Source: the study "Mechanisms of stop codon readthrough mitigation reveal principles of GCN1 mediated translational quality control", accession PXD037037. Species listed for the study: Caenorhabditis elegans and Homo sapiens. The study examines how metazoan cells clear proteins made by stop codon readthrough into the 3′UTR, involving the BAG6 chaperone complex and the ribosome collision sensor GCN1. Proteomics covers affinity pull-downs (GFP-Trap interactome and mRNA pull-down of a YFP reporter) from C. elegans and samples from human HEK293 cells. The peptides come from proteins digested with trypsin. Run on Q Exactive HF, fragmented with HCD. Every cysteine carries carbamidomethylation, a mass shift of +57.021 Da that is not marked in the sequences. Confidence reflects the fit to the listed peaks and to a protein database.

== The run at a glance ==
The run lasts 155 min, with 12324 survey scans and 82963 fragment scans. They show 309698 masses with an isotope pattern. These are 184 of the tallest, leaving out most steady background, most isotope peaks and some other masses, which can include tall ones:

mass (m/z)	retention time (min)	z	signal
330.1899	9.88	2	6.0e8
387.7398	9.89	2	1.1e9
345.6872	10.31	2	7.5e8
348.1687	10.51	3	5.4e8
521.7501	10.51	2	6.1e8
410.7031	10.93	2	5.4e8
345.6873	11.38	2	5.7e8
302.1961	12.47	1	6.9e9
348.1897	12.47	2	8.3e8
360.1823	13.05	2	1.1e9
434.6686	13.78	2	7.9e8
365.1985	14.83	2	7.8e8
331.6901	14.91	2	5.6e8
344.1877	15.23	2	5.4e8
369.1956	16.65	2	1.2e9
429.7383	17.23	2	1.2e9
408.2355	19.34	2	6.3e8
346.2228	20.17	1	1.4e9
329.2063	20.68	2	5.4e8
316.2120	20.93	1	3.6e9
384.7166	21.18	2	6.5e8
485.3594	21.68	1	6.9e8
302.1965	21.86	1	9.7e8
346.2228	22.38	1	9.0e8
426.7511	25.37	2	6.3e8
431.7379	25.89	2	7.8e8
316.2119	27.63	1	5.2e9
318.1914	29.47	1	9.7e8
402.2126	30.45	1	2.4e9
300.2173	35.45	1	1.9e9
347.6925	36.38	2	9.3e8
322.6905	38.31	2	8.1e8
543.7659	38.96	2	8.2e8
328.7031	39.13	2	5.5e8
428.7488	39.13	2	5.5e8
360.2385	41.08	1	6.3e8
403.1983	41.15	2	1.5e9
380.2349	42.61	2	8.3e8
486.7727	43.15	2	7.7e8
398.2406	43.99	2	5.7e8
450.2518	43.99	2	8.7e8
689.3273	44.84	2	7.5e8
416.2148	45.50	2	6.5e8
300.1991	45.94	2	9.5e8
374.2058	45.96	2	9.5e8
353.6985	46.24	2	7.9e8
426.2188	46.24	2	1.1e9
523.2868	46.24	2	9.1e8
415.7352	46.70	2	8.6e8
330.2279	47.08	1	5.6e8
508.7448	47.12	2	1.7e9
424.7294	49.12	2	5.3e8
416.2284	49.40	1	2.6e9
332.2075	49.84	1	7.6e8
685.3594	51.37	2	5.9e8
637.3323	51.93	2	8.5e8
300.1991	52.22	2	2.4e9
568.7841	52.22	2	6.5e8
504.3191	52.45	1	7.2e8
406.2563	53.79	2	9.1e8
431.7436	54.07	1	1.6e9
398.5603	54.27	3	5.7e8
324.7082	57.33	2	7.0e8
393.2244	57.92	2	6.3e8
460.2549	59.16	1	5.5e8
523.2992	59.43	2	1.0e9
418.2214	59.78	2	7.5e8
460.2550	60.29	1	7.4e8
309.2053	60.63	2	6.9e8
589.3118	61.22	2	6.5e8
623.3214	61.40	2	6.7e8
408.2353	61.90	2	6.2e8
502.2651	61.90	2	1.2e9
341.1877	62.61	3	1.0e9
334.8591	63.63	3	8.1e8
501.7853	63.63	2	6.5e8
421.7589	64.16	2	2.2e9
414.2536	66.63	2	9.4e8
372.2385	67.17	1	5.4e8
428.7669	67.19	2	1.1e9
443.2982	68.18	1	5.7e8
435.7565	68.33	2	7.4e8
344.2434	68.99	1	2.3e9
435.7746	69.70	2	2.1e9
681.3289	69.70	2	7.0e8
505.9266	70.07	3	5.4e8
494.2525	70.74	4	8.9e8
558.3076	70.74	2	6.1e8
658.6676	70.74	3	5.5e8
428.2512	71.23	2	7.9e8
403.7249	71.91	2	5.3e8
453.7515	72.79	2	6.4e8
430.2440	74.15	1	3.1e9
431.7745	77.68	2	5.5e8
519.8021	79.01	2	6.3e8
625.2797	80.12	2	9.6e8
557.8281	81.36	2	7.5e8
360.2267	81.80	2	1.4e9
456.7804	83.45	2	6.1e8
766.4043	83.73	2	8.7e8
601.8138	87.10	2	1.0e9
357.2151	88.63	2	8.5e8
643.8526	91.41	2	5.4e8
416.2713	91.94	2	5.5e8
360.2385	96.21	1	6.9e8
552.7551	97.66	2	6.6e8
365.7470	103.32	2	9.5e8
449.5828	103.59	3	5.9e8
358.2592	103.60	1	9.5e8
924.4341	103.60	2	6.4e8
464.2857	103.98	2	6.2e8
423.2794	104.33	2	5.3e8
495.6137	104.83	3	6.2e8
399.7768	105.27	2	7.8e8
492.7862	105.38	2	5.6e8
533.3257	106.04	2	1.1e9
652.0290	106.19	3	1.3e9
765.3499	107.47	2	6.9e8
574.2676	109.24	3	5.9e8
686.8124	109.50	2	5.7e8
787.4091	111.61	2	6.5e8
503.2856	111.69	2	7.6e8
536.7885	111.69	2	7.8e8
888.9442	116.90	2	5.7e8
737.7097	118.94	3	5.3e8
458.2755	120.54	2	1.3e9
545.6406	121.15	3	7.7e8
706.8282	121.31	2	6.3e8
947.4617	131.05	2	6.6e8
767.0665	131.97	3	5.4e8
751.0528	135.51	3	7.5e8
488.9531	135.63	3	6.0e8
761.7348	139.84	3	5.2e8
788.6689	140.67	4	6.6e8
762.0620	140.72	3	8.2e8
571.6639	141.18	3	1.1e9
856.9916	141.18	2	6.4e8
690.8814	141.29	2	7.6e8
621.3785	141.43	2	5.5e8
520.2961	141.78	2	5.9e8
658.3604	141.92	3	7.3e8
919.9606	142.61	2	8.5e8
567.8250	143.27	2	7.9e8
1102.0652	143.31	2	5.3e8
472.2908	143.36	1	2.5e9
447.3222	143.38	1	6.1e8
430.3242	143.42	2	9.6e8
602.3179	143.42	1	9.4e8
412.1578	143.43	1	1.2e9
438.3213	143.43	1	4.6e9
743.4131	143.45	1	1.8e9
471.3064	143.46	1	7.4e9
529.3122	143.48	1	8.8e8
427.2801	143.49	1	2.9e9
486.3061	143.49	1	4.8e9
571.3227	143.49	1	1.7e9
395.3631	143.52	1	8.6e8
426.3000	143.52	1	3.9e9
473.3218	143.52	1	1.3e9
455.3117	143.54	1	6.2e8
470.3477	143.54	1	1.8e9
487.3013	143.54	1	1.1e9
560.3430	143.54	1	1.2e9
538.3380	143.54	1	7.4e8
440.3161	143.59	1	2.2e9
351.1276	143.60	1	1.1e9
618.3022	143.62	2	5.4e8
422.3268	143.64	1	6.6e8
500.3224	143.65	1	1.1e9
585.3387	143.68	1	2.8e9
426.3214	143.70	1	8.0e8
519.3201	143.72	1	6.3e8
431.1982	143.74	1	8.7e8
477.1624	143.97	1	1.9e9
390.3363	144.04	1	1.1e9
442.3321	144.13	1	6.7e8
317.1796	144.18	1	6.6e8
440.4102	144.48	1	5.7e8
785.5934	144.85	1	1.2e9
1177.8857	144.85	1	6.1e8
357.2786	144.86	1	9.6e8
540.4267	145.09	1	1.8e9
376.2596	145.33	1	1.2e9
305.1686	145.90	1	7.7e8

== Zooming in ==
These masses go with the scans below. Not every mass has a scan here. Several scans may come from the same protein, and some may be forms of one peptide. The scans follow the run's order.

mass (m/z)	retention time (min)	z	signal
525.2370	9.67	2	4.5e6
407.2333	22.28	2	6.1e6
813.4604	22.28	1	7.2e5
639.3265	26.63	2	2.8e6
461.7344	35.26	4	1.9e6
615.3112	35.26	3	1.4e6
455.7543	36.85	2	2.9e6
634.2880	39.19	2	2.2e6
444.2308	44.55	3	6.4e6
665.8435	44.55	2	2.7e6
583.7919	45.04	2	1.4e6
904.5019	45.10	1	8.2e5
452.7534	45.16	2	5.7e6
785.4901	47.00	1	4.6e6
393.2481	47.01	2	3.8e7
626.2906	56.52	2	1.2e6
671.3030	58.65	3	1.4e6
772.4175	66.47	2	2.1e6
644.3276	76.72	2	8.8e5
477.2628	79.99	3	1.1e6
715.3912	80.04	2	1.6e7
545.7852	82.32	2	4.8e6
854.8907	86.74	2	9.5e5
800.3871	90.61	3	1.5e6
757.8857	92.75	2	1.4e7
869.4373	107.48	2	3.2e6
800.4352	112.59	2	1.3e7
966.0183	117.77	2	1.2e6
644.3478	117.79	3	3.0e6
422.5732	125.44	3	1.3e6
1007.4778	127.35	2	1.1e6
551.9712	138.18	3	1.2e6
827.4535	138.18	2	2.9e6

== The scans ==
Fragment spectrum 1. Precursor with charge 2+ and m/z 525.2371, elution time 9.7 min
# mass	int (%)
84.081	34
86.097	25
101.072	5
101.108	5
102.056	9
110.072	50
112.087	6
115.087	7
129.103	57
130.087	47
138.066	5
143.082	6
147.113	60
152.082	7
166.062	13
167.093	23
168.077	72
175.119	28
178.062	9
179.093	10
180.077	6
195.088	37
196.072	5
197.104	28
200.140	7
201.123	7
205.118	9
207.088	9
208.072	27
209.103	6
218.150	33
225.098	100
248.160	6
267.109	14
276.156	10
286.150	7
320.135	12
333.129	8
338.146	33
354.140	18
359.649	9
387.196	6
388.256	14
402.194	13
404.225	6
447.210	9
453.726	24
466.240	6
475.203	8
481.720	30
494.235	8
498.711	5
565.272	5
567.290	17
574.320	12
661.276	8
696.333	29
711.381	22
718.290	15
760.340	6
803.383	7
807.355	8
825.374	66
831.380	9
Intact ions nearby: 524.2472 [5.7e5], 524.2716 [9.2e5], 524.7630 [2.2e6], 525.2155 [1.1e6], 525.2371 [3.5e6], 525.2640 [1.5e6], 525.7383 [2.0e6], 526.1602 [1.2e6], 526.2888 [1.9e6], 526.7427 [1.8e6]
Possible peptides:
1) SHEEYTQR | 99%
Fragment ions: 175.119 -> y1; 404.225 -> y3; 567.290 -> y4; 696.333 -> y5; 825.374 -> y6; 481.720 -> y7(2+); 225.098 -> b2; 354.140 -> b3; 286.150 -> y2-NH3; 387.196 -> y3-NH3; 207.088 -> b2-H2O; 197.104 -> a2; 101.072 -> imm(Q); 102.056 -> imm(E); 110.072 -> imm(H); 112.087 -> imm(R-NH3)

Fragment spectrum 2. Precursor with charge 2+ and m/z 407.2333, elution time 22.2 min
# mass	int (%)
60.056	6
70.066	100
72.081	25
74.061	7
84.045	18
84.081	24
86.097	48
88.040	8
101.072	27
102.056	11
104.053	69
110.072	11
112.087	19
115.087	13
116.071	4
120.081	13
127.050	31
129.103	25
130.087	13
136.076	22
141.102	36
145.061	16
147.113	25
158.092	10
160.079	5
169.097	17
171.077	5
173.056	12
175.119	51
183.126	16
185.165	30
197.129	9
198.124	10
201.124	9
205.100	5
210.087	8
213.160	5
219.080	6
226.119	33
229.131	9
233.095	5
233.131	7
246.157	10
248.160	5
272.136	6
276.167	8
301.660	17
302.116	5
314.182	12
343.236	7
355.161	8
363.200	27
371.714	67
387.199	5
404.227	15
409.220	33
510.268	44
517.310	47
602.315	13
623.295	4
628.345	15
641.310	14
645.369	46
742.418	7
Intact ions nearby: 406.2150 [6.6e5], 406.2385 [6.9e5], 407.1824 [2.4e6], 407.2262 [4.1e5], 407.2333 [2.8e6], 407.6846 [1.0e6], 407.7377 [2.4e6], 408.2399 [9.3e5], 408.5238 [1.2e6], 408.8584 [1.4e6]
Possible peptides:
1) APQLQTR | 95%
Fragment ions: 175.119 -> y1; 276.167 -> y2; 404.227 -> y3; 517.310 -> y4; 645.369 -> y5; 742.418 -> y6; 371.714 -> y6(2+); 169.097 -> b2; 158.092 -> y1-NH3; 387.199 -> y3-NH3; 628.345 -> y5-NH3; 314.182 -> y5-H2O(2+); 363.200 -> y6-NH3(2+); 141.102 -> a2; 198.124 -> int PQ-CO; 226.119 -> int PQ; 70.066 -> imm(P); 74.061 -> imm(T); 84.045 -> imm(Q-NH3); 86.097 -> imm(L/I); 101.072 -> imm(Q); 112.087 -> imm(R-NH3)

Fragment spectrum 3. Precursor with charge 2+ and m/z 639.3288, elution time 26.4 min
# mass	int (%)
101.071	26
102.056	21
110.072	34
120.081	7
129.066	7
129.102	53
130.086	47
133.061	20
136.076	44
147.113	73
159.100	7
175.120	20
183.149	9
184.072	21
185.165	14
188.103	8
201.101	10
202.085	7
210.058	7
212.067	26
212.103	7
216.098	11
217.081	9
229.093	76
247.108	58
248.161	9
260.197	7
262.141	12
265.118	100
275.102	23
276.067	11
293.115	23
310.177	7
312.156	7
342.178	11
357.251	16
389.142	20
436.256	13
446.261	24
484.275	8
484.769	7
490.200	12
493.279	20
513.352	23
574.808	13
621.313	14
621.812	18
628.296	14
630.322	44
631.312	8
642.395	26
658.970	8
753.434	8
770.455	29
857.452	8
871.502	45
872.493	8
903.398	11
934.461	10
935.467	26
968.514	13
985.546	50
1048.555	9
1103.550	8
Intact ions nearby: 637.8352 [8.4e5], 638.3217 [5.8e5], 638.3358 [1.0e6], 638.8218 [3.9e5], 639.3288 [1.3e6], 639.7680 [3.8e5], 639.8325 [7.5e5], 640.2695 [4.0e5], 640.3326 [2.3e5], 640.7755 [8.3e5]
Possible peptides:
1) EYNTQERPIK | 99%
Fragment ions: 147.113 -> y1; 260.197 -> y2; 357.251 -> y3; 513.352 -> y4; 642.395 -> y5; 770.455 -> y6; 871.502 -> y7; 436.256 -> y7(2+); 985.546 -> y8; 493.279 -> y8(2+); 574.808 -> y9(2+); 293.115 -> b2; 129.102 -> y1-H2O; 130.086 -> y1-NH3; 753.434 -> y6-NH3; 968.514 -> y8-NH3; 484.275 -> y8-H2O(2+); 275.102 -> b2-H2O; 389.142 -> b3-H2O; 490.200 -> b4-H2O; 903.398 -> b7-H2O; 102.056 -> a1; 265.118 -> a2; 630.322 -> p-H2O(2+); 188.103 -> int NT-CO; 216.098 -> int NT; 101.071 -> imm(Q); 136.076 -> imm(Y)

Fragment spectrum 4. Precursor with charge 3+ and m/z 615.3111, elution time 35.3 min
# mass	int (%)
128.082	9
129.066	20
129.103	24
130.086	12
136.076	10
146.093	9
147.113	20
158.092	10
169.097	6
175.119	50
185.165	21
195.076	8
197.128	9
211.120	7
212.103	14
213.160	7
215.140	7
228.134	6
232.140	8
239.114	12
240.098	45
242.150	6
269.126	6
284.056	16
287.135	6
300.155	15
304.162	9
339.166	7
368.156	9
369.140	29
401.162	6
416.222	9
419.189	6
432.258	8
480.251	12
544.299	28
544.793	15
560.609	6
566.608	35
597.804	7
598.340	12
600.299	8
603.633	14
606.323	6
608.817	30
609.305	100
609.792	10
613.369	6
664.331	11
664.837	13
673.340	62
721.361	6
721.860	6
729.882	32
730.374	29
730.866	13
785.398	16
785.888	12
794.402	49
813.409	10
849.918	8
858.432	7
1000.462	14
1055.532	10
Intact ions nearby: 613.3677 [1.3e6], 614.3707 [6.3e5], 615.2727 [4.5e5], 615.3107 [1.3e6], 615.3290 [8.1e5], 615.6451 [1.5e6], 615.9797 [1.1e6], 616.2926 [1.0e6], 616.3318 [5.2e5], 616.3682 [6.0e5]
Possible peptides:
1) QQEIEEQRLEEERK | 99%
Fragment ions: 147.113 -> y1; 432.258 -> y3; 544.299 -> y8(2+); 608.817 -> y9(2+); 673.340 -> y10(2+); 729.882 -> y11(2+); 794.402 -> y12(2+); 858.432 -> y13(2+); 129.103 -> y1-H2O; 130.086 -> y1-NH3; 664.331 -> y10-H2O(2+); 721.361 -> y11-NH3(2+); 785.398 -> y12-H2O(2+); 785.888 -> y12-NH3(2+); 849.918 -> y13-NH3(2+); 239.114 -> b2-H2O; 240.098 -> b2-NH3; 368.156 -> b3-H2O; 369.140 -> b3-NH3; 609.305 -> p-H2O(3+); 664.837 -> y10-H2O(2+)+i; 721.860 -> y11-NH3(2+)+i

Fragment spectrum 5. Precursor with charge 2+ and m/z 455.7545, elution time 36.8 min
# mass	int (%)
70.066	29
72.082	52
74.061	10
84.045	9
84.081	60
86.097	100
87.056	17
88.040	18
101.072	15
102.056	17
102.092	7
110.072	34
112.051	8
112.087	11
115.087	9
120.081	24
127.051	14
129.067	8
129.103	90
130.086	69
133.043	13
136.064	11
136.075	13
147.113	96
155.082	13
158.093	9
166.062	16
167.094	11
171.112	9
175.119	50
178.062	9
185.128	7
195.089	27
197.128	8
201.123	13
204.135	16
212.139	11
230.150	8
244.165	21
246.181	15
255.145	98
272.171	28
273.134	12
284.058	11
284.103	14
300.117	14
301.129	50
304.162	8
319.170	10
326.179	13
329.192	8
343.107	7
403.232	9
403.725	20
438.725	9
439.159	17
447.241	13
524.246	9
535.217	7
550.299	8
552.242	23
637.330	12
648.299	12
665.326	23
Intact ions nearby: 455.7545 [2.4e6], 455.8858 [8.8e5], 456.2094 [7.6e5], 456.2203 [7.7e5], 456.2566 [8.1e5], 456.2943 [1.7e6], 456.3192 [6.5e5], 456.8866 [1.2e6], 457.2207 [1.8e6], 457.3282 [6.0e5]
Possible peptides: unknown

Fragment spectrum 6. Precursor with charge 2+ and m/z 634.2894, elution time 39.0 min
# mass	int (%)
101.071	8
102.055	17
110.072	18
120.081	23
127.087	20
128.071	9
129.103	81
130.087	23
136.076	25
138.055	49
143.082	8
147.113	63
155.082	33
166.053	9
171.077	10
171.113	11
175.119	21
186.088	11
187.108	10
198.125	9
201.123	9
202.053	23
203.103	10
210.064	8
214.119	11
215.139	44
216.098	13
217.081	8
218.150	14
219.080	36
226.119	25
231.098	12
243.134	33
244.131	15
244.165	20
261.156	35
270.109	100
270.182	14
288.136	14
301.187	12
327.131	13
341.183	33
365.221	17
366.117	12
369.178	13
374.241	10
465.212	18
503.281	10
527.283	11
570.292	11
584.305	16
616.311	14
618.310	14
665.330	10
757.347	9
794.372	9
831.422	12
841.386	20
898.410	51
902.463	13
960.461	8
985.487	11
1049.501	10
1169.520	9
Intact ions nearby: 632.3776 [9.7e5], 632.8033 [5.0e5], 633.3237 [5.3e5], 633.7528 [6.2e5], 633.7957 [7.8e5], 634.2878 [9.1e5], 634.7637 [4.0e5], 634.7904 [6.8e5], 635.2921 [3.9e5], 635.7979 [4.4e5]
Possible peptides:
1) AM[Oxidation]M[Oxidation]ANVDELNK | 99%
Fragment ions: 147.113 -> y1; 261.156 -> y2; 374.241 -> y3; 503.281 -> y4; 618.310 -> y5; 831.422 -> y7; 902.463 -> y8; 1049.501 -> y9; 219.080 -> b2; 366.117 -> b3; 129.103 -> y1-H2O; 130.087 -> y1-NH3; 244.131 -> y2-NH3; 155.082 -> b2-CH4SO; 102.055 -> imm(E)

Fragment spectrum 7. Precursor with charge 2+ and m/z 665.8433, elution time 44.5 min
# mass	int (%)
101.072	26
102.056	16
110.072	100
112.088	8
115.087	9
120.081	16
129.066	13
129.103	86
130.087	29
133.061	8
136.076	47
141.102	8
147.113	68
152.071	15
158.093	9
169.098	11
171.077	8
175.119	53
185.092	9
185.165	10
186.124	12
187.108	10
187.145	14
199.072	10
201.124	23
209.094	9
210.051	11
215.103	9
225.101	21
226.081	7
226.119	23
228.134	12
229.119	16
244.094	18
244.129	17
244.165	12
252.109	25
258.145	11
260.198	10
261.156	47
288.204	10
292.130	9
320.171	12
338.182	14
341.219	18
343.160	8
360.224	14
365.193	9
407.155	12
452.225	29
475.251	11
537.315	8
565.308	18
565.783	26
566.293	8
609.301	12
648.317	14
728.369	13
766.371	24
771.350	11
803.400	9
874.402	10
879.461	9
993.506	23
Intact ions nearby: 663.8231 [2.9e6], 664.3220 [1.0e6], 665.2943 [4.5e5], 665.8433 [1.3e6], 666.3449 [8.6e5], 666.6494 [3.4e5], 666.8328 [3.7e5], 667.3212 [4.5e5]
Possible peptides:
1) LSHNIYQDVNK | 99%
Fragment ions: 147.113 -> y1; 261.156 -> y2; 360.224 -> y3; 475.251 -> y4; 766.371 -> y6; 879.461 -> y7; 993.506 -> y8; 565.783 -> y9(2+); 609.301 -> y10(2+); 201.124 -> b2; 338.182 -> b3; 452.225 -> b4; 565.308 -> b5; 728.369 -> b6; 129.103 -> y1-H2O; 130.087 -> y1-NH3; 244.129 -> y2-NH3; 320.171 -> b3-H2O; 537.315 -> a5; 187.108 -> int DV-CO; 215.103 -> int DV; 225.101 -> int SH; 228.134 -> int NI; 244.094 -> int QD; 252.109 -> int HN; 292.130 -> int YQ; 343.160 -> int QDV; 365.193 -> int HNI; 407.155 -> int YQD; 101.072 -> imm(Q); 110.072 -> imm(H); 136.076 -> imm(Y)

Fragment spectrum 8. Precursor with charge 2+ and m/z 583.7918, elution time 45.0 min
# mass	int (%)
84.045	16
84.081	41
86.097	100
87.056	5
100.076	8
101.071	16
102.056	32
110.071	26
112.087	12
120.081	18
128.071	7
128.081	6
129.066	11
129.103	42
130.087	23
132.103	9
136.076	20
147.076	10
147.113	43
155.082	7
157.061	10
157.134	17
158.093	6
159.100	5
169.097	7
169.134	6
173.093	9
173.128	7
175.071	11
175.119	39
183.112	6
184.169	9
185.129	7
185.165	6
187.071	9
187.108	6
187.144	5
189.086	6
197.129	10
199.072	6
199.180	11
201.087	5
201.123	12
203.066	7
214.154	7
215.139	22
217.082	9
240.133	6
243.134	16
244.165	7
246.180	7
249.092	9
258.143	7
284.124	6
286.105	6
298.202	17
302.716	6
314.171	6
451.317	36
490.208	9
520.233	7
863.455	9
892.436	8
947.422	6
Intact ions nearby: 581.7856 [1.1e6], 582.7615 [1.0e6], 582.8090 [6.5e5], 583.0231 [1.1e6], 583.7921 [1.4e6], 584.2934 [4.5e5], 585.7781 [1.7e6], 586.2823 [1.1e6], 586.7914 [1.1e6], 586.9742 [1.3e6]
Possible peptides:
1) SSEGSQTLMVK | 75%
2) something else | 25%
Fragment ions: 147.113 -> y1; 246.180 -> y2; 863.455 -> y8; 175.071 -> b2; 129.103 -> y1-H2O; 130.087 -> y1-NH3; 157.061 -> b2-H2O; 286.105 -> b3-H2O; 147.076 -> a2; 84.045 -> imm(E-H2O); 84.081 -> imm(K-NH3); 86.097 -> imm(L/I); 101.071 -> imm(Q); 102.056 -> imm(E)

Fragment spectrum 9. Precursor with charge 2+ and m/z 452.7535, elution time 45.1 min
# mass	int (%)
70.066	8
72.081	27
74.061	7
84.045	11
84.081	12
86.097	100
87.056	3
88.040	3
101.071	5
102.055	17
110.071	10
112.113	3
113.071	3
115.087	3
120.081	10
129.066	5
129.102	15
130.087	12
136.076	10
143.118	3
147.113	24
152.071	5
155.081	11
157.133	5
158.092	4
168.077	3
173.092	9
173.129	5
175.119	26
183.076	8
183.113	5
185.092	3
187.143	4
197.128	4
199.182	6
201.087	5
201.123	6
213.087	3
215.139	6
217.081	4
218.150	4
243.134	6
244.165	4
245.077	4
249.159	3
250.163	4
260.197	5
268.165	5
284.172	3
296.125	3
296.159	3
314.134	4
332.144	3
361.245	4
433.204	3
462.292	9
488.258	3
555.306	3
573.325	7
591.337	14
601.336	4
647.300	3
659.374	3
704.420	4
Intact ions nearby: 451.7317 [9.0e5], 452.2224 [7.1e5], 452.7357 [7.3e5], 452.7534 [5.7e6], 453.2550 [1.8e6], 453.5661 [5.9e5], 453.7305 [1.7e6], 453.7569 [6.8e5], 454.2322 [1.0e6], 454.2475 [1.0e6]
Possible peptides:
1) EAIETTIK | 98%
Fragment ions: 147.113 -> y1; 260.197 -> y2; 361.245 -> y3; 462.292 -> y4; 591.337 -> y5; 704.420 -> y6; 201.087 -> b2; 129.102 -> y1-H2O; 130.087 -> y1-NH3; 573.325 -> y5-H2O; 183.076 -> b2-H2O; 296.159 -> b3-H2O; 102.055 -> a1; 173.092 -> a2; 187.143 -> int TI-CO; 197.128 -> int TI-H2O; 215.139 -> int TI; 243.134 -> int IE; 314.134 -> int ETT-H2O; 332.144 -> int ETT; 74.061 -> imm(T); 84.045 -> imm(E-H2O); 84.081 -> imm(K-NH3); 86.097 -> imm(L/I)

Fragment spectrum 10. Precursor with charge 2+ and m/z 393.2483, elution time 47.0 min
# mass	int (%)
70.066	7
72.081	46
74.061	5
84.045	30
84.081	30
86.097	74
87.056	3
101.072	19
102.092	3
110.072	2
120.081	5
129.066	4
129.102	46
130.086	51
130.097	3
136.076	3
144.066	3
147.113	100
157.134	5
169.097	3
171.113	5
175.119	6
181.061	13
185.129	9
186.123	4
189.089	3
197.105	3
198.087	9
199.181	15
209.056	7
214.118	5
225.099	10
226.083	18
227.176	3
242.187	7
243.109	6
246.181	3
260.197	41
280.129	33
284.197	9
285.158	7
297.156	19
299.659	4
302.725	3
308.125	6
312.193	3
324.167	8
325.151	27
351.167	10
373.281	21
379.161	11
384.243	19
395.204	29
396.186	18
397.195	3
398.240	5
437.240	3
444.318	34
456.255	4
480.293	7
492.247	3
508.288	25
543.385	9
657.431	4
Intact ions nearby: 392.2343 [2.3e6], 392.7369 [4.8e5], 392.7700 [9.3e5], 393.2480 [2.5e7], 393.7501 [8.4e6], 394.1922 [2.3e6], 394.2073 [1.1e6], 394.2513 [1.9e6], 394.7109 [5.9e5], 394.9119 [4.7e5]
Possible peptides:
1) QNVALIK | 99%
Fragment ions: 147.113 -> y1; 260.197 -> y2; 373.281 -> y3; 444.318 -> y4; 543.385 -> y5; 657.431 -> y6; 243.109 -> b2; 129.102 -> y1-H2O; 130.086 -> y1-NH3; 242.187 -> y2-H2O; 225.099 -> b2-H2O; 226.083 -> b2-NH3; 324.167 -> b3-H2O; 325.151 -> b3-NH3; 395.204 -> b4-H2O; 396.186 -> b4-NH3; 508.288 -> b5-H2O; 101.072 -> a1; 384.243 -> p-H2O(2+); 157.134 -> int AL-CO; 171.113 -> int VA; 185.129 -> int AL; 186.123 -> int NV-CO; 199.181 -> int LI-CO; 214.118 -> int NV; 227.176 -> int LI; 284.197 -> int VAL; 285.158 -> int NVA; 398.240 -> int NVAL; 72.081 -> imm(V); 84.045 -> imm(Q-NH3); 84.081 -> imm(K-NH3); 86.097 -> imm(L/I); 87.056 -> imm(N)

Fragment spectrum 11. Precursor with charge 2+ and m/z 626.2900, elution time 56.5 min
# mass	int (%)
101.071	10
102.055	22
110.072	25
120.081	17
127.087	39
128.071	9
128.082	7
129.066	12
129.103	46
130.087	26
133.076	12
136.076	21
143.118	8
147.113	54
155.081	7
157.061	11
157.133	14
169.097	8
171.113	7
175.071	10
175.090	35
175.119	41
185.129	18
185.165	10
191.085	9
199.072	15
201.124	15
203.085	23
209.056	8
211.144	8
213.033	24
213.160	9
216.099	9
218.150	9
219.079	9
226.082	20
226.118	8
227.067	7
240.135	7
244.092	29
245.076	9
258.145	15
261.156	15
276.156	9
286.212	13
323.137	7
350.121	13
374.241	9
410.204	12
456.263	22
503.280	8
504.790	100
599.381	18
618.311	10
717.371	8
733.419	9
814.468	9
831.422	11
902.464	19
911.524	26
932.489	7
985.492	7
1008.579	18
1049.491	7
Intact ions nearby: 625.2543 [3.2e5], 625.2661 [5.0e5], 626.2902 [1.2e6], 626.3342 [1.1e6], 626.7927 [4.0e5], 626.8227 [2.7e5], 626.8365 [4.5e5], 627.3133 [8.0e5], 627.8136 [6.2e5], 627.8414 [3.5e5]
Compared with scan 6, this peptide measures about 16.00 Da lighter. Recurring here: scan 6's y1, y2, y3, y4, y5, y7, y8 and y9. Moved by the same mass: scan 6's b2 to 203.085, b3 to 350.121.
Possible peptides:
1) AMM[Oxidation]ANVDELNK | 98%
Fragment ions: 147.113 -> y1; 261.156 -> y2; 374.241 -> y3; 503.280 -> y4; 618.311 -> y5; 717.371 -> y6; 831.422 -> y7; 902.464 -> y8; 1049.491 -> y9; 203.085 -> b2; 350.121 -> b3; 129.103 -> y1-H2O; 130.087 -> y1-NH3; 985.492 -> y9-CH4SO; 175.090 -> a2; 102.055 -> imm(E)

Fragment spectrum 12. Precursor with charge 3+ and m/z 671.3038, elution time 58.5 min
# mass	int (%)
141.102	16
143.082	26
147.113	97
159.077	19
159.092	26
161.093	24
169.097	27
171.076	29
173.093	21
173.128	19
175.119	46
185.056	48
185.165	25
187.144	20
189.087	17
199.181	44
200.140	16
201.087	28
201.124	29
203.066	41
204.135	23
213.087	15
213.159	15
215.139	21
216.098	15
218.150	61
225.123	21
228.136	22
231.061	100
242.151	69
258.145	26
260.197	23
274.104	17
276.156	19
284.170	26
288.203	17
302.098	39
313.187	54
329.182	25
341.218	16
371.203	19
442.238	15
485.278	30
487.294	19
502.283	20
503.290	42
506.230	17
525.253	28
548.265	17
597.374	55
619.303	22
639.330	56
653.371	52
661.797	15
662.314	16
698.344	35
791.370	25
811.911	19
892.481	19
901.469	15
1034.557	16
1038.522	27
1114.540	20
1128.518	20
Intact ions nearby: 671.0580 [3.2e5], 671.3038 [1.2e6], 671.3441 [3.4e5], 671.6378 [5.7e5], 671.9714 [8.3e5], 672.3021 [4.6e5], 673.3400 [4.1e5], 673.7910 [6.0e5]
Possible peptides:
1) DDAEWGHYHNQAQLEAK | 95%
Fragment ions: 147.113 -> y1; 218.150 -> y2; 901.469 -> y8; 1038.522 -> y9; 698.344 -> y12(2+); 791.370 -> y13(2+); 231.061 -> b2; 302.098 -> b3; 200.140 -> y2-H2O; 201.124 -> y2-NH3; 329.182 -> y3-H2O; 442.238 -> y8-H2O(2+); 203.066 -> a2; 274.104 -> a3; 313.187 -> int AQL; 159.092 -> imm(W)

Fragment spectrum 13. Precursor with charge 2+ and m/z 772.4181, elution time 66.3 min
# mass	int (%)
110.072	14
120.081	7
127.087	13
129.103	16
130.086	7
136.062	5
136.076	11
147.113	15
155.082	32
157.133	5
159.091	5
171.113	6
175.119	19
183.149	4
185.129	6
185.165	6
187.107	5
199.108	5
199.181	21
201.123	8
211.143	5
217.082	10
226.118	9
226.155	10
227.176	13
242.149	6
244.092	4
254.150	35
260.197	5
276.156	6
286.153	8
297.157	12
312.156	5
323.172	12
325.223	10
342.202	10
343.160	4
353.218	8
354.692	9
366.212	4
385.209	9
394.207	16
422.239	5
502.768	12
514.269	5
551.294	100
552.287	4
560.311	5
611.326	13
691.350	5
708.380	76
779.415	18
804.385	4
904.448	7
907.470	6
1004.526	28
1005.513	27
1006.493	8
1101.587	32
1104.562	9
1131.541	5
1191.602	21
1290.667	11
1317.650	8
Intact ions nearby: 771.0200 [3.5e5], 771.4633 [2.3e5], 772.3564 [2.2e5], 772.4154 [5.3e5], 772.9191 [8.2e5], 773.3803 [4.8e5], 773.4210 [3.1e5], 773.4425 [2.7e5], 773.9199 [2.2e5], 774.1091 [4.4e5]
Possible peptides:
1) ILDTPPQAPPPNQR | 99%
Fragment ions: 175.119 -> y1; 514.269 -> y4; 611.326 -> y5; 708.380 -> y6; 779.415 -> y7; 907.470 -> y8; 1004.526 -> y9; 502.768 -> y9(2+); 1101.587 -> y10; 551.294 -> y10(2+); 1317.650 -> y12; 227.176 -> b2; 342.202 -> b3; 286.153 -> y2-NH3; 691.350 -> y6-NH3; 199.181 -> a2; 171.113 -> int TP-CO; 199.108 -> int TP; 217.082 -> int DT; 226.118 -> int PQ; 297.157 -> int PQA; 323.172 -> int PPQ; 394.207 -> int PPQA

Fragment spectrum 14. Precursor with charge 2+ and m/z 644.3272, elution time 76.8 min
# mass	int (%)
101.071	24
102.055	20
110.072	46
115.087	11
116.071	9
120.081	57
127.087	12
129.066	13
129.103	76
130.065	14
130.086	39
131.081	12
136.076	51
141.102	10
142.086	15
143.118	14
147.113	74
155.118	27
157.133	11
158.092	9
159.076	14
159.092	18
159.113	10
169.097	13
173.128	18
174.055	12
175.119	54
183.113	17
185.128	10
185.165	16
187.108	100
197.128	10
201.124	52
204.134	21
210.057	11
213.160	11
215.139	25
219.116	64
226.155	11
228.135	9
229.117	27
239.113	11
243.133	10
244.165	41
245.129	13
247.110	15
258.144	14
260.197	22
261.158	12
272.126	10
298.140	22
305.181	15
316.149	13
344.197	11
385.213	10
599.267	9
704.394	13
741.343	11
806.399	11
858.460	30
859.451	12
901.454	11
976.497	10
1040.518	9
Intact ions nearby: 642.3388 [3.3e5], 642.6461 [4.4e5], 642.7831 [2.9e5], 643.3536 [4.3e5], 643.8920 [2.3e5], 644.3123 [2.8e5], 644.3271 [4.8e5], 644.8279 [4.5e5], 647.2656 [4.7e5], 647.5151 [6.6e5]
Possible peptides:
1) LDSASNIDDLPK | 90%
Fragment ions: 147.113 -> y1; 244.165 -> y2; 901.454 -> y8; 229.117 -> b2; 316.149 -> b3; 129.103 -> y1-H2O; 130.086 -> y1-NH3; 226.155 -> y2-H2O; 298.140 -> b3-H2O; 201.124 -> a2

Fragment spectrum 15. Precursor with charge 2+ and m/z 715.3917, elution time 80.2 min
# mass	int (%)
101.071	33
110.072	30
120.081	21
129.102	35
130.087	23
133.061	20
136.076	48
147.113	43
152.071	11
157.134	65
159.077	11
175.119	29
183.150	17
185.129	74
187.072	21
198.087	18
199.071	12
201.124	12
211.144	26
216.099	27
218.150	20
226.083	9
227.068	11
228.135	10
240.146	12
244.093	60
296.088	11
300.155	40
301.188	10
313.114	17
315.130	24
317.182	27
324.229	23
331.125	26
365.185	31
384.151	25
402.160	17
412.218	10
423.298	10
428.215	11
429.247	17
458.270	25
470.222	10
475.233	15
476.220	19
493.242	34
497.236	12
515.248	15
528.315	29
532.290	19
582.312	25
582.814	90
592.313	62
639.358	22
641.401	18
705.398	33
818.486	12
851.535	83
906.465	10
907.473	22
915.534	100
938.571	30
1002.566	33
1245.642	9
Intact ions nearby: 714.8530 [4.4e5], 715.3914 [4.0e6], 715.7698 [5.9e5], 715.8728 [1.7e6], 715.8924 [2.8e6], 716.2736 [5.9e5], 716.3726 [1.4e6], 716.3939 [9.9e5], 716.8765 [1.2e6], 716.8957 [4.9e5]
Possible peptides:
1) IADQSPLIVQM[Oxidation]AK | 99%
Fragment ions: 147.113 -> y1; 218.150 -> y2; 365.185 -> y3; 493.242 -> y4; 592.313 -> y5; 705.398 -> y6; 818.486 -> y7; 915.534 -> y8; 458.270 -> y8(2+); 1002.566 -> y9; 1245.642 -> y11; 185.129 -> b2; 300.155 -> b3; 428.215 -> b4; 515.248 -> b5; 129.102 -> y1-H2O; 130.087 -> y1-NH3; 201.124 -> y2-NH3; 301.188 -> y3-CH4SO; 429.247 -> y4-CH4SO; 475.233 -> y4-H2O; 476.220 -> y4-NH3; 528.315 -> y5-CH4SO; 641.401 -> y6-CH4SO; 851.535 -> y8-CH4SO; 938.571 -> y9-CH4SO; 497.236 -> b5-H2O; 157.134 -> a2; 313.114 -> int DQS-H2O; 315.130 -> int ADQ; 324.229 -> int PLI; 331.125 -> int DQS; 402.160 -> int ADQS; 423.298 -> int PLIV; 101.071 -> imm(Q)

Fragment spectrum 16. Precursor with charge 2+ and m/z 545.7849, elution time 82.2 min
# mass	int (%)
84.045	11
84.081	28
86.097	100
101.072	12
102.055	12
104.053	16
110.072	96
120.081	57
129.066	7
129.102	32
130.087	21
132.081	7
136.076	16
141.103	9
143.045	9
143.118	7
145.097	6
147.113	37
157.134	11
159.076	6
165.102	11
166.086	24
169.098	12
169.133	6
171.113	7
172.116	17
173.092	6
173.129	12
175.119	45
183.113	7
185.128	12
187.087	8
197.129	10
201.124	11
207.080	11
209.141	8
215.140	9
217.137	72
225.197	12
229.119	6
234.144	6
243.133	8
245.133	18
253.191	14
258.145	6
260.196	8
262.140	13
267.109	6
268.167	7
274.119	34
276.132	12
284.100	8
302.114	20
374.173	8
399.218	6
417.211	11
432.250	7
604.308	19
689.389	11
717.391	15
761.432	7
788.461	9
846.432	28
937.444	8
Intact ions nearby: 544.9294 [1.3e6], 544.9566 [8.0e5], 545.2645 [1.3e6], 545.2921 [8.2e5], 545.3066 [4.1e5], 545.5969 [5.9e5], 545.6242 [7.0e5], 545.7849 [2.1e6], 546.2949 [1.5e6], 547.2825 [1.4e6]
Possible peptides:
1) MIEITVNDR | 50%
2) something else | 50%
Fragment ions: 175.119 -> y1; 604.308 -> y5; 717.391 -> y6; 846.432 -> y7; 245.133 -> b2; 374.173 -> b3; 217.137 -> a2; 84.045 -> imm(E-H2O); 86.097 -> imm(L/I); 102.055 -> imm(E); 104.053 -> imm(M)

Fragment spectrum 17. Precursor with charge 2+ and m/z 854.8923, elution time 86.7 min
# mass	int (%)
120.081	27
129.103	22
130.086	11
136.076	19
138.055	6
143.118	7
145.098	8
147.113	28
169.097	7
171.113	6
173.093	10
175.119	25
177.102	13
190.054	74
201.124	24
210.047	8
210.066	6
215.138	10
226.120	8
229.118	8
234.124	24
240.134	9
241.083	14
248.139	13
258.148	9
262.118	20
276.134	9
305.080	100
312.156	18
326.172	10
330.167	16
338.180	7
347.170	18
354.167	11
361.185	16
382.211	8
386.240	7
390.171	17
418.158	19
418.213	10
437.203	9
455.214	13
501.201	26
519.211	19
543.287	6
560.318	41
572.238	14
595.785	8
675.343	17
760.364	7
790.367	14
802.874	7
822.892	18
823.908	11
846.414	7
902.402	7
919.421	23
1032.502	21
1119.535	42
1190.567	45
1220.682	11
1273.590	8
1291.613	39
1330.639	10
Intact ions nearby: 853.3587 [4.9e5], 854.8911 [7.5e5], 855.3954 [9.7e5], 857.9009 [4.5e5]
Possible peptides:
1) [Acetyl]-M[Oxidation]DLTASLEDDQREK | 99%
Fragment ions: 147.113 -> y1; 560.318 -> y4; 675.343 -> y5; 1032.502 -> y8; 1119.535 -> y9; 1190.567 -> y10; 595.785 -> y10(2+); 1291.613 -> y11; 760.364 -> y13(2+); 190.054 -> b1; 305.080 -> b2; 418.158 -> b3; 519.211 -> b4; 790.367 -> b7; 919.421 -> b8; 129.103 -> y1-H2O; 130.086 -> y1-NH3; 258.148 -> y2-H2O; 543.287 -> y4-NH3; 1273.590 -> y11-H2O; 241.083 -> b2-CH4SO; 354.167 -> b3-CH4SO; 455.214 -> b4-CH4SO; 501.201 -> b4-H2O; 572.238 -> b5-H2O; 390.171 -> a3; 822.892 -> p-CH4SO(2+); 145.098 -> int TA-CO; 173.093 -> int TA; 201.124 -> int SL; 215.138 -> int LT; 229.118 -> int DL; 312.156 -> int DLT-H2O; 330.167 -> int DLT

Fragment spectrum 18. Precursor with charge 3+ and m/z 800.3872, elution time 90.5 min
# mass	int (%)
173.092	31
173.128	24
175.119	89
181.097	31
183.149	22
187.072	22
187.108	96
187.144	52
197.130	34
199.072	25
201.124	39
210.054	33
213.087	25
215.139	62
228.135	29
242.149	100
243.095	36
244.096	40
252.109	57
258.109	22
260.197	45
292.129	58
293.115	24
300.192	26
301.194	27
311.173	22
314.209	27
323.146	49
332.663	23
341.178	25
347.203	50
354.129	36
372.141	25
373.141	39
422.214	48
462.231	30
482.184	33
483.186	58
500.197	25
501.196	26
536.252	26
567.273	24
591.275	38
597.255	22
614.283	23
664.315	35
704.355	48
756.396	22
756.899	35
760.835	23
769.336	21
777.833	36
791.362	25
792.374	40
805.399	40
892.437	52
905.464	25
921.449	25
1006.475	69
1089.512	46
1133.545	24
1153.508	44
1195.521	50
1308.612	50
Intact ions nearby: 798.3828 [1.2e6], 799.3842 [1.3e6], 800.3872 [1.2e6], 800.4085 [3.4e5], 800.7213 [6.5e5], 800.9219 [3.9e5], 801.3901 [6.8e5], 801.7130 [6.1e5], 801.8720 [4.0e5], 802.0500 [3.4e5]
Possible peptides:
1) NHAVNQQLNNLM[Oxidation]NSTLEDATR | 99%
Fragment ions: 175.119 -> y1; 347.203 -> y3; 462.231 -> y4; 591.275 -> y5; 704.355 -> y6; 805.399 -> y7; 892.437 -> y8; 1006.475 -> y9; 1153.508 -> y10; 252.109 -> b2; 323.146 -> b3; 422.214 -> b4; 536.252 -> b5; 664.315 -> b6; 332.663 -> b6(2+); 792.374 -> b7; 905.464 -> b8; 1133.545 -> b10; 567.273 -> b10(2+); 1089.512 -> y10-CH4SO

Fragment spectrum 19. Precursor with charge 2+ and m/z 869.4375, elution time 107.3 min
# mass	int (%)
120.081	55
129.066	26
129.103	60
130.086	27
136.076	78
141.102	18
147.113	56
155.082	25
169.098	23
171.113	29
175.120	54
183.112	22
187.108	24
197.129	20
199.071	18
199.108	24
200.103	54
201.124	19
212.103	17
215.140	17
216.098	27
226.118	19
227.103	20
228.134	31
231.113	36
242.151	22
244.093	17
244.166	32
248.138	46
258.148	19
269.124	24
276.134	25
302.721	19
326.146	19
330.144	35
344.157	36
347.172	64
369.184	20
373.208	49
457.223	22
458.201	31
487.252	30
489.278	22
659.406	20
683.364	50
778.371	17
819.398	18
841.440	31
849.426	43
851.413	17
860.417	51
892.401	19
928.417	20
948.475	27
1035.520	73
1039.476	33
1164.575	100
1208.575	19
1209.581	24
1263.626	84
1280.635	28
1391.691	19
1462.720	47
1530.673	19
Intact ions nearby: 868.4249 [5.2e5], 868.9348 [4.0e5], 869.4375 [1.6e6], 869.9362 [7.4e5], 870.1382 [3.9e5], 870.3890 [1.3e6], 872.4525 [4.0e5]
Possible peptides:
1) QFAQVESVCSLTVNR | 99%
Fragment ions: 175.120 -> y1; 489.278 -> y4; 849.426 -> y7; 948.475 -> y8; 1035.520 -> y9; 1164.575 -> y10; 1263.626 -> y11; 1391.691 -> y12; 1462.720 -> y13; 276.134 -> b2; 347.172 -> b3; 330.144 -> b3-NH3; 457.223 -> b4-H2O; 458.201 -> b4-NH3; 248.138 -> a2; 860.417 -> p-H2O(2+); 120.081 -> imm(F)

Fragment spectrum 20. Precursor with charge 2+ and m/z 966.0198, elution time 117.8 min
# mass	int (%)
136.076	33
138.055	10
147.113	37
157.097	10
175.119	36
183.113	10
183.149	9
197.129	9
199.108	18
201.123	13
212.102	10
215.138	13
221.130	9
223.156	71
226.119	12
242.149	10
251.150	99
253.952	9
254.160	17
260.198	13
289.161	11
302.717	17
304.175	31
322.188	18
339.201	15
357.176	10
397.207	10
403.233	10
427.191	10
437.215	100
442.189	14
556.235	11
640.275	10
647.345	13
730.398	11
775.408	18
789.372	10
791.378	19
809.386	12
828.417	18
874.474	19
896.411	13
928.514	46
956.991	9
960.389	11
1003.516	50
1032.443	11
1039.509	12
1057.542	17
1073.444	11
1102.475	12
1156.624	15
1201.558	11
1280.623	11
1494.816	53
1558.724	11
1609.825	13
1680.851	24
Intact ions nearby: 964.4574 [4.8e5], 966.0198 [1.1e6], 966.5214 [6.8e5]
Possible peptides:
1) HLADPLQVEPTENNLLK | 99%
Fragment ions: 147.113 -> y1; 260.198 -> y2; 730.398 -> y6; 928.514 -> y8; 1057.542 -> y9; 1156.624 -> y10; 1494.816 -> y13; 1609.825 -> y14; 1680.851 -> y15; 251.150 -> b2; 322.188 -> b3; 437.215 -> b4; 647.345 -> b6; 775.408 -> b7; 874.474 -> b8; 1003.516 -> b9; 1558.724 -> b14; 304.175 -> b3-H2O; 223.156 -> a2; 199.108 -> int PT; 242.149 -> int LQ; 339.201 -> int PLQ; 357.176 -> int QVE; 397.207 -> int LADP; 556.235 -> int PTENN

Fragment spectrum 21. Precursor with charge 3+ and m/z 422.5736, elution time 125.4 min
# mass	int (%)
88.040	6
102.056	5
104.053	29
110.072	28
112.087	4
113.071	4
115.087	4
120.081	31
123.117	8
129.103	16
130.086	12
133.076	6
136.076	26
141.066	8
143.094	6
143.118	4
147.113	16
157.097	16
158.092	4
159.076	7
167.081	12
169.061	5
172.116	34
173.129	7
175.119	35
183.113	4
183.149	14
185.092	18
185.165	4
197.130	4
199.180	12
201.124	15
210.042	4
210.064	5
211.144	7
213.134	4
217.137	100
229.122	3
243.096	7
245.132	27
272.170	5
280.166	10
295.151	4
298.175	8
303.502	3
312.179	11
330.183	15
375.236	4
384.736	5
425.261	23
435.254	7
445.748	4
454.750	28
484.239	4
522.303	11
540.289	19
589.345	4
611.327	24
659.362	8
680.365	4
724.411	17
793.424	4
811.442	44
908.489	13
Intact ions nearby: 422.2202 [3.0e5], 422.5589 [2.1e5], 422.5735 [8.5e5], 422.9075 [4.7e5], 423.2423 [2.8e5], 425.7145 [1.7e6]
Possible peptides:
1) MILPSLADLHR | 99%
Fragment ions: 175.119 -> y1; 312.179 -> y2; 425.261 -> y3; 213.134 -> y3(2+); 540.289 -> y4; 611.327 -> y5; 724.411 -> y6; 811.442 -> y7; 908.489 -> y8; 454.750 -> y8(2+); 303.502 -> y8(3+); 245.132 -> b2; 158.092 -> y1-NH3; 295.151 -> y2-NH3; 793.424 -> y7-H2O; 445.748 -> y8-H2O(2+); 217.137 -> a2; 157.097 -> int PS-CO; 167.081 -> int PS-H2O; 173.129 -> int SL-CO; 183.113 -> int SL-H2O; 183.149 -> int LP-CO; 185.092 -> int PS; 201.124 -> int SL; 211.144 -> int LP; 280.166 -> int LPS-H2O; 298.175 -> int LPS; 484.239 -> int PSLAD; 88.040 -> imm(D); 104.053 -> imm(M); 110.072 -> imm(H); 112.087 -> imm(R-NH3)

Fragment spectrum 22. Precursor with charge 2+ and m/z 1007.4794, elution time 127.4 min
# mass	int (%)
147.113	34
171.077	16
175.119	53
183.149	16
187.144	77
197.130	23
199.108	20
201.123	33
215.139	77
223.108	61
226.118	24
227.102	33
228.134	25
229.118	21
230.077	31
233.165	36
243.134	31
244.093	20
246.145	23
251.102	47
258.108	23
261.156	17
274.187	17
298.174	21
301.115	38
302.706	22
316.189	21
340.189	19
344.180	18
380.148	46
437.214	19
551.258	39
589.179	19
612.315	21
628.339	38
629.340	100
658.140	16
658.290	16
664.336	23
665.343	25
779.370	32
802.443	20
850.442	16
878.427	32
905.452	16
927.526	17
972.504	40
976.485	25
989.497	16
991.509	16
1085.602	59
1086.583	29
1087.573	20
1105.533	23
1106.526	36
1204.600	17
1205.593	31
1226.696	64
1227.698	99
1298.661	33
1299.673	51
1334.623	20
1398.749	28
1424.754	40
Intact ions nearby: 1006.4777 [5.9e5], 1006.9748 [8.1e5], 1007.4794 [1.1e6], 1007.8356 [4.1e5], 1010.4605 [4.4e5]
Possible peptides:
1) NDDEDPEILETIPAAASGR at M+1 | 85%
2) something else | 15%
Fragment ions: 175.119 -> y1; 629.340 -> y7; 972.504 -> y10; 1085.602 -> y11; 1424.754 -> y14; 230.077 -> b2; 589.179 -> b5; 612.315 -> y7-NH3

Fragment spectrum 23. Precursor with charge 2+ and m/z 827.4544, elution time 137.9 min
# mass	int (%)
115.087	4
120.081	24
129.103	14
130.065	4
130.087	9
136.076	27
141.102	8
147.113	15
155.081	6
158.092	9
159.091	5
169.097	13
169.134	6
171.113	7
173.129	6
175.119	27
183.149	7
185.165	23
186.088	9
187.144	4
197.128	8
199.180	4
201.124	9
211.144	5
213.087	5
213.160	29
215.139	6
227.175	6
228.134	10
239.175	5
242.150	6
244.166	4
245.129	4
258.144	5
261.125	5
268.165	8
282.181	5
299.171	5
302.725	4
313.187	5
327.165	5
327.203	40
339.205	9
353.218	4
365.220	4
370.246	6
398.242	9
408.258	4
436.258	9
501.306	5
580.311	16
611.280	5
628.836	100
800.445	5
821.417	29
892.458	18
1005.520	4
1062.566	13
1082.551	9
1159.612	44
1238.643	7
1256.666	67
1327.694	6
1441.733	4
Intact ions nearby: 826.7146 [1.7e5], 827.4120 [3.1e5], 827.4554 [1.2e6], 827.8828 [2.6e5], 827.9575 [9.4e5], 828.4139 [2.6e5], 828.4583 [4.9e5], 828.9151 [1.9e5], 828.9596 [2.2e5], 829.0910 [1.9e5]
Possible peptides:
1) VLNAPPGLAPISFSDR | 99%
Fragment ions: 175.119 -> y1; 611.280 -> y5; 821.417 -> y7; 892.458 -> y8; 1062.566 -> y10; 1159.612 -> y11; 580.311 -> y11(2+); 1256.666 -> y12; 628.836 -> y12(2+); 1327.694 -> y13; 1441.733 -> y14; 213.160 -> b2; 327.203 -> b3; 398.242 -> b4; 158.092 -> y1-NH3; 185.165 -> a2; 370.246 -> a4; 141.102 -> int AP-CO; 155.081 -> int PG; 169.097 -> int AP; 171.113 -> int GL; 173.129 -> int IS-CO; 183.149 -> int PI-CO; 186.088 -> int NA; 201.124 -> int IS; 211.144 -> int PI; 228.134 -> int LN; 242.150 -> int GLA; 268.165 -> int PGL; 282.181 -> int LAP; 299.171 -> int LNA; 339.205 -> int PGLA; 365.220 -> int PPGL; 436.258 -> int PPGLA; 120.081 -> imm(F)

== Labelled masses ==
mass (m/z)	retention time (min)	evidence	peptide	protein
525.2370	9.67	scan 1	SHEEYTQR	mcd-1
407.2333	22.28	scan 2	APQLQTR	eif-3.H
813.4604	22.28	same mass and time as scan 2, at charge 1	APQLQTR	eif-3.H
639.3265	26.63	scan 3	EYNTQERPIK	C38D9.2
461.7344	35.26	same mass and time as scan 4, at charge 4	QQEIEEQRLEEERK	ubxn-3
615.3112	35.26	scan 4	QQEIEEQRLEEERK	ubxn-3
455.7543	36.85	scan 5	no label	-
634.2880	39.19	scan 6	AM[Oxidation]M[Oxidation]ANVDELNK	eif-3.H
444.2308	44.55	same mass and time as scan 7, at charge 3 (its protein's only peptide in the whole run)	LSHNIYQDVNK	plc-4 (rests on one peptide)
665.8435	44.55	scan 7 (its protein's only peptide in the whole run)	LSHNIYQDVNK	plc-4 (rests on one peptide)
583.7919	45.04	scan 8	SSEGSQTLMVK (uncertain)	mcd-1, if the peptide is right
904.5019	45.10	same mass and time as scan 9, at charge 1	EAIETTIK	C38D9.2
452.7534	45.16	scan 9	EAIETTIK	C38D9.2
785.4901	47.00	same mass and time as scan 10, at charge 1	QNVALIK	ech-6
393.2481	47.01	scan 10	QNVALIK	ech-6
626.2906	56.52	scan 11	AMM[Oxidation]ANVDELNK	eif-3.H
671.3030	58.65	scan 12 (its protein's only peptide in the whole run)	DDAEWGHYHNQAQLEAK	egl-21 (rests on one peptide)
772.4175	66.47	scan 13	ILDTPPQAPPPNQR	mrpl-2
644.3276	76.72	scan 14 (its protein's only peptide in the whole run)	LDSASNIDDLPK	sde-2 (rests on one peptide)
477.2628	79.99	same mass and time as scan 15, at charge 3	IADQSPLIVQM[Oxidation]AK	ech-6
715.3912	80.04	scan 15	IADQSPLIVQM[Oxidation]AK	ech-6
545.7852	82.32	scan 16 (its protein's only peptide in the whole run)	MIEITVNDR (uncertain)	ubl-5, if the peptide is right (rests on one peptide)
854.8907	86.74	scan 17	[Acetyl]-M[Oxidation]DLTASLEDDQREK	ubxn-3
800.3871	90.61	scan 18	NHAVNQQLNNLM[Oxidation]NSTLEDATR	C38D9.2
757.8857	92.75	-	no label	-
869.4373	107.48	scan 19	QFAQVESVCSLTVNR	lys-1
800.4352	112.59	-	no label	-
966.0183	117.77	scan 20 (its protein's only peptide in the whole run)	HLADPLQVEPTENNLLK	let-630 (rests on one peptide)
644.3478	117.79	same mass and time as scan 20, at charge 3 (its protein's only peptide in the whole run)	HLADPLQVEPTENNLLK	let-630 (rests on one peptide)
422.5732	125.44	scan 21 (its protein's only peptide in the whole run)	MILPSLADLHR	nlp-7 (rests on one peptide)
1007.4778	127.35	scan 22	NDDEDPEILETIPAAASGR at M+1	ubxn-3
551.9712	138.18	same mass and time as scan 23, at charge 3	VLNAPPGLAPISFSDR	agxt-1
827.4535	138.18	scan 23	VLNAPPGLAPISFSDR	agxt-1

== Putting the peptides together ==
- Scans 2, 6 and 11: 2 peptides of Eukaryotic translation initiation factor 3 subunit H (eif-3.H, O01974). These scans cover residues 241-251 and 302-308 of its 365 residues.
- Scans 3, 9 and 18: 3 peptides of RING-type domain-containing protein (C38D9.2, Q9XVC4). These scans cover residues 268-288, 369-376 and 472-481 of its 493 residues.
- Scans 4, 17 and 22: 3 peptides of UBX domain-containing protein 3 (ubxn-3, H2L056). These scans cover residues 1-14, 55-73 and 491-504 of its 613 residues.
- Scans 10 and 15: 2 peptides of Probable enoyl-CoA hydratase, mitochondrial (ech-6, P34559). These scans cover residues 43-49 and 227-239 of its 288 residues.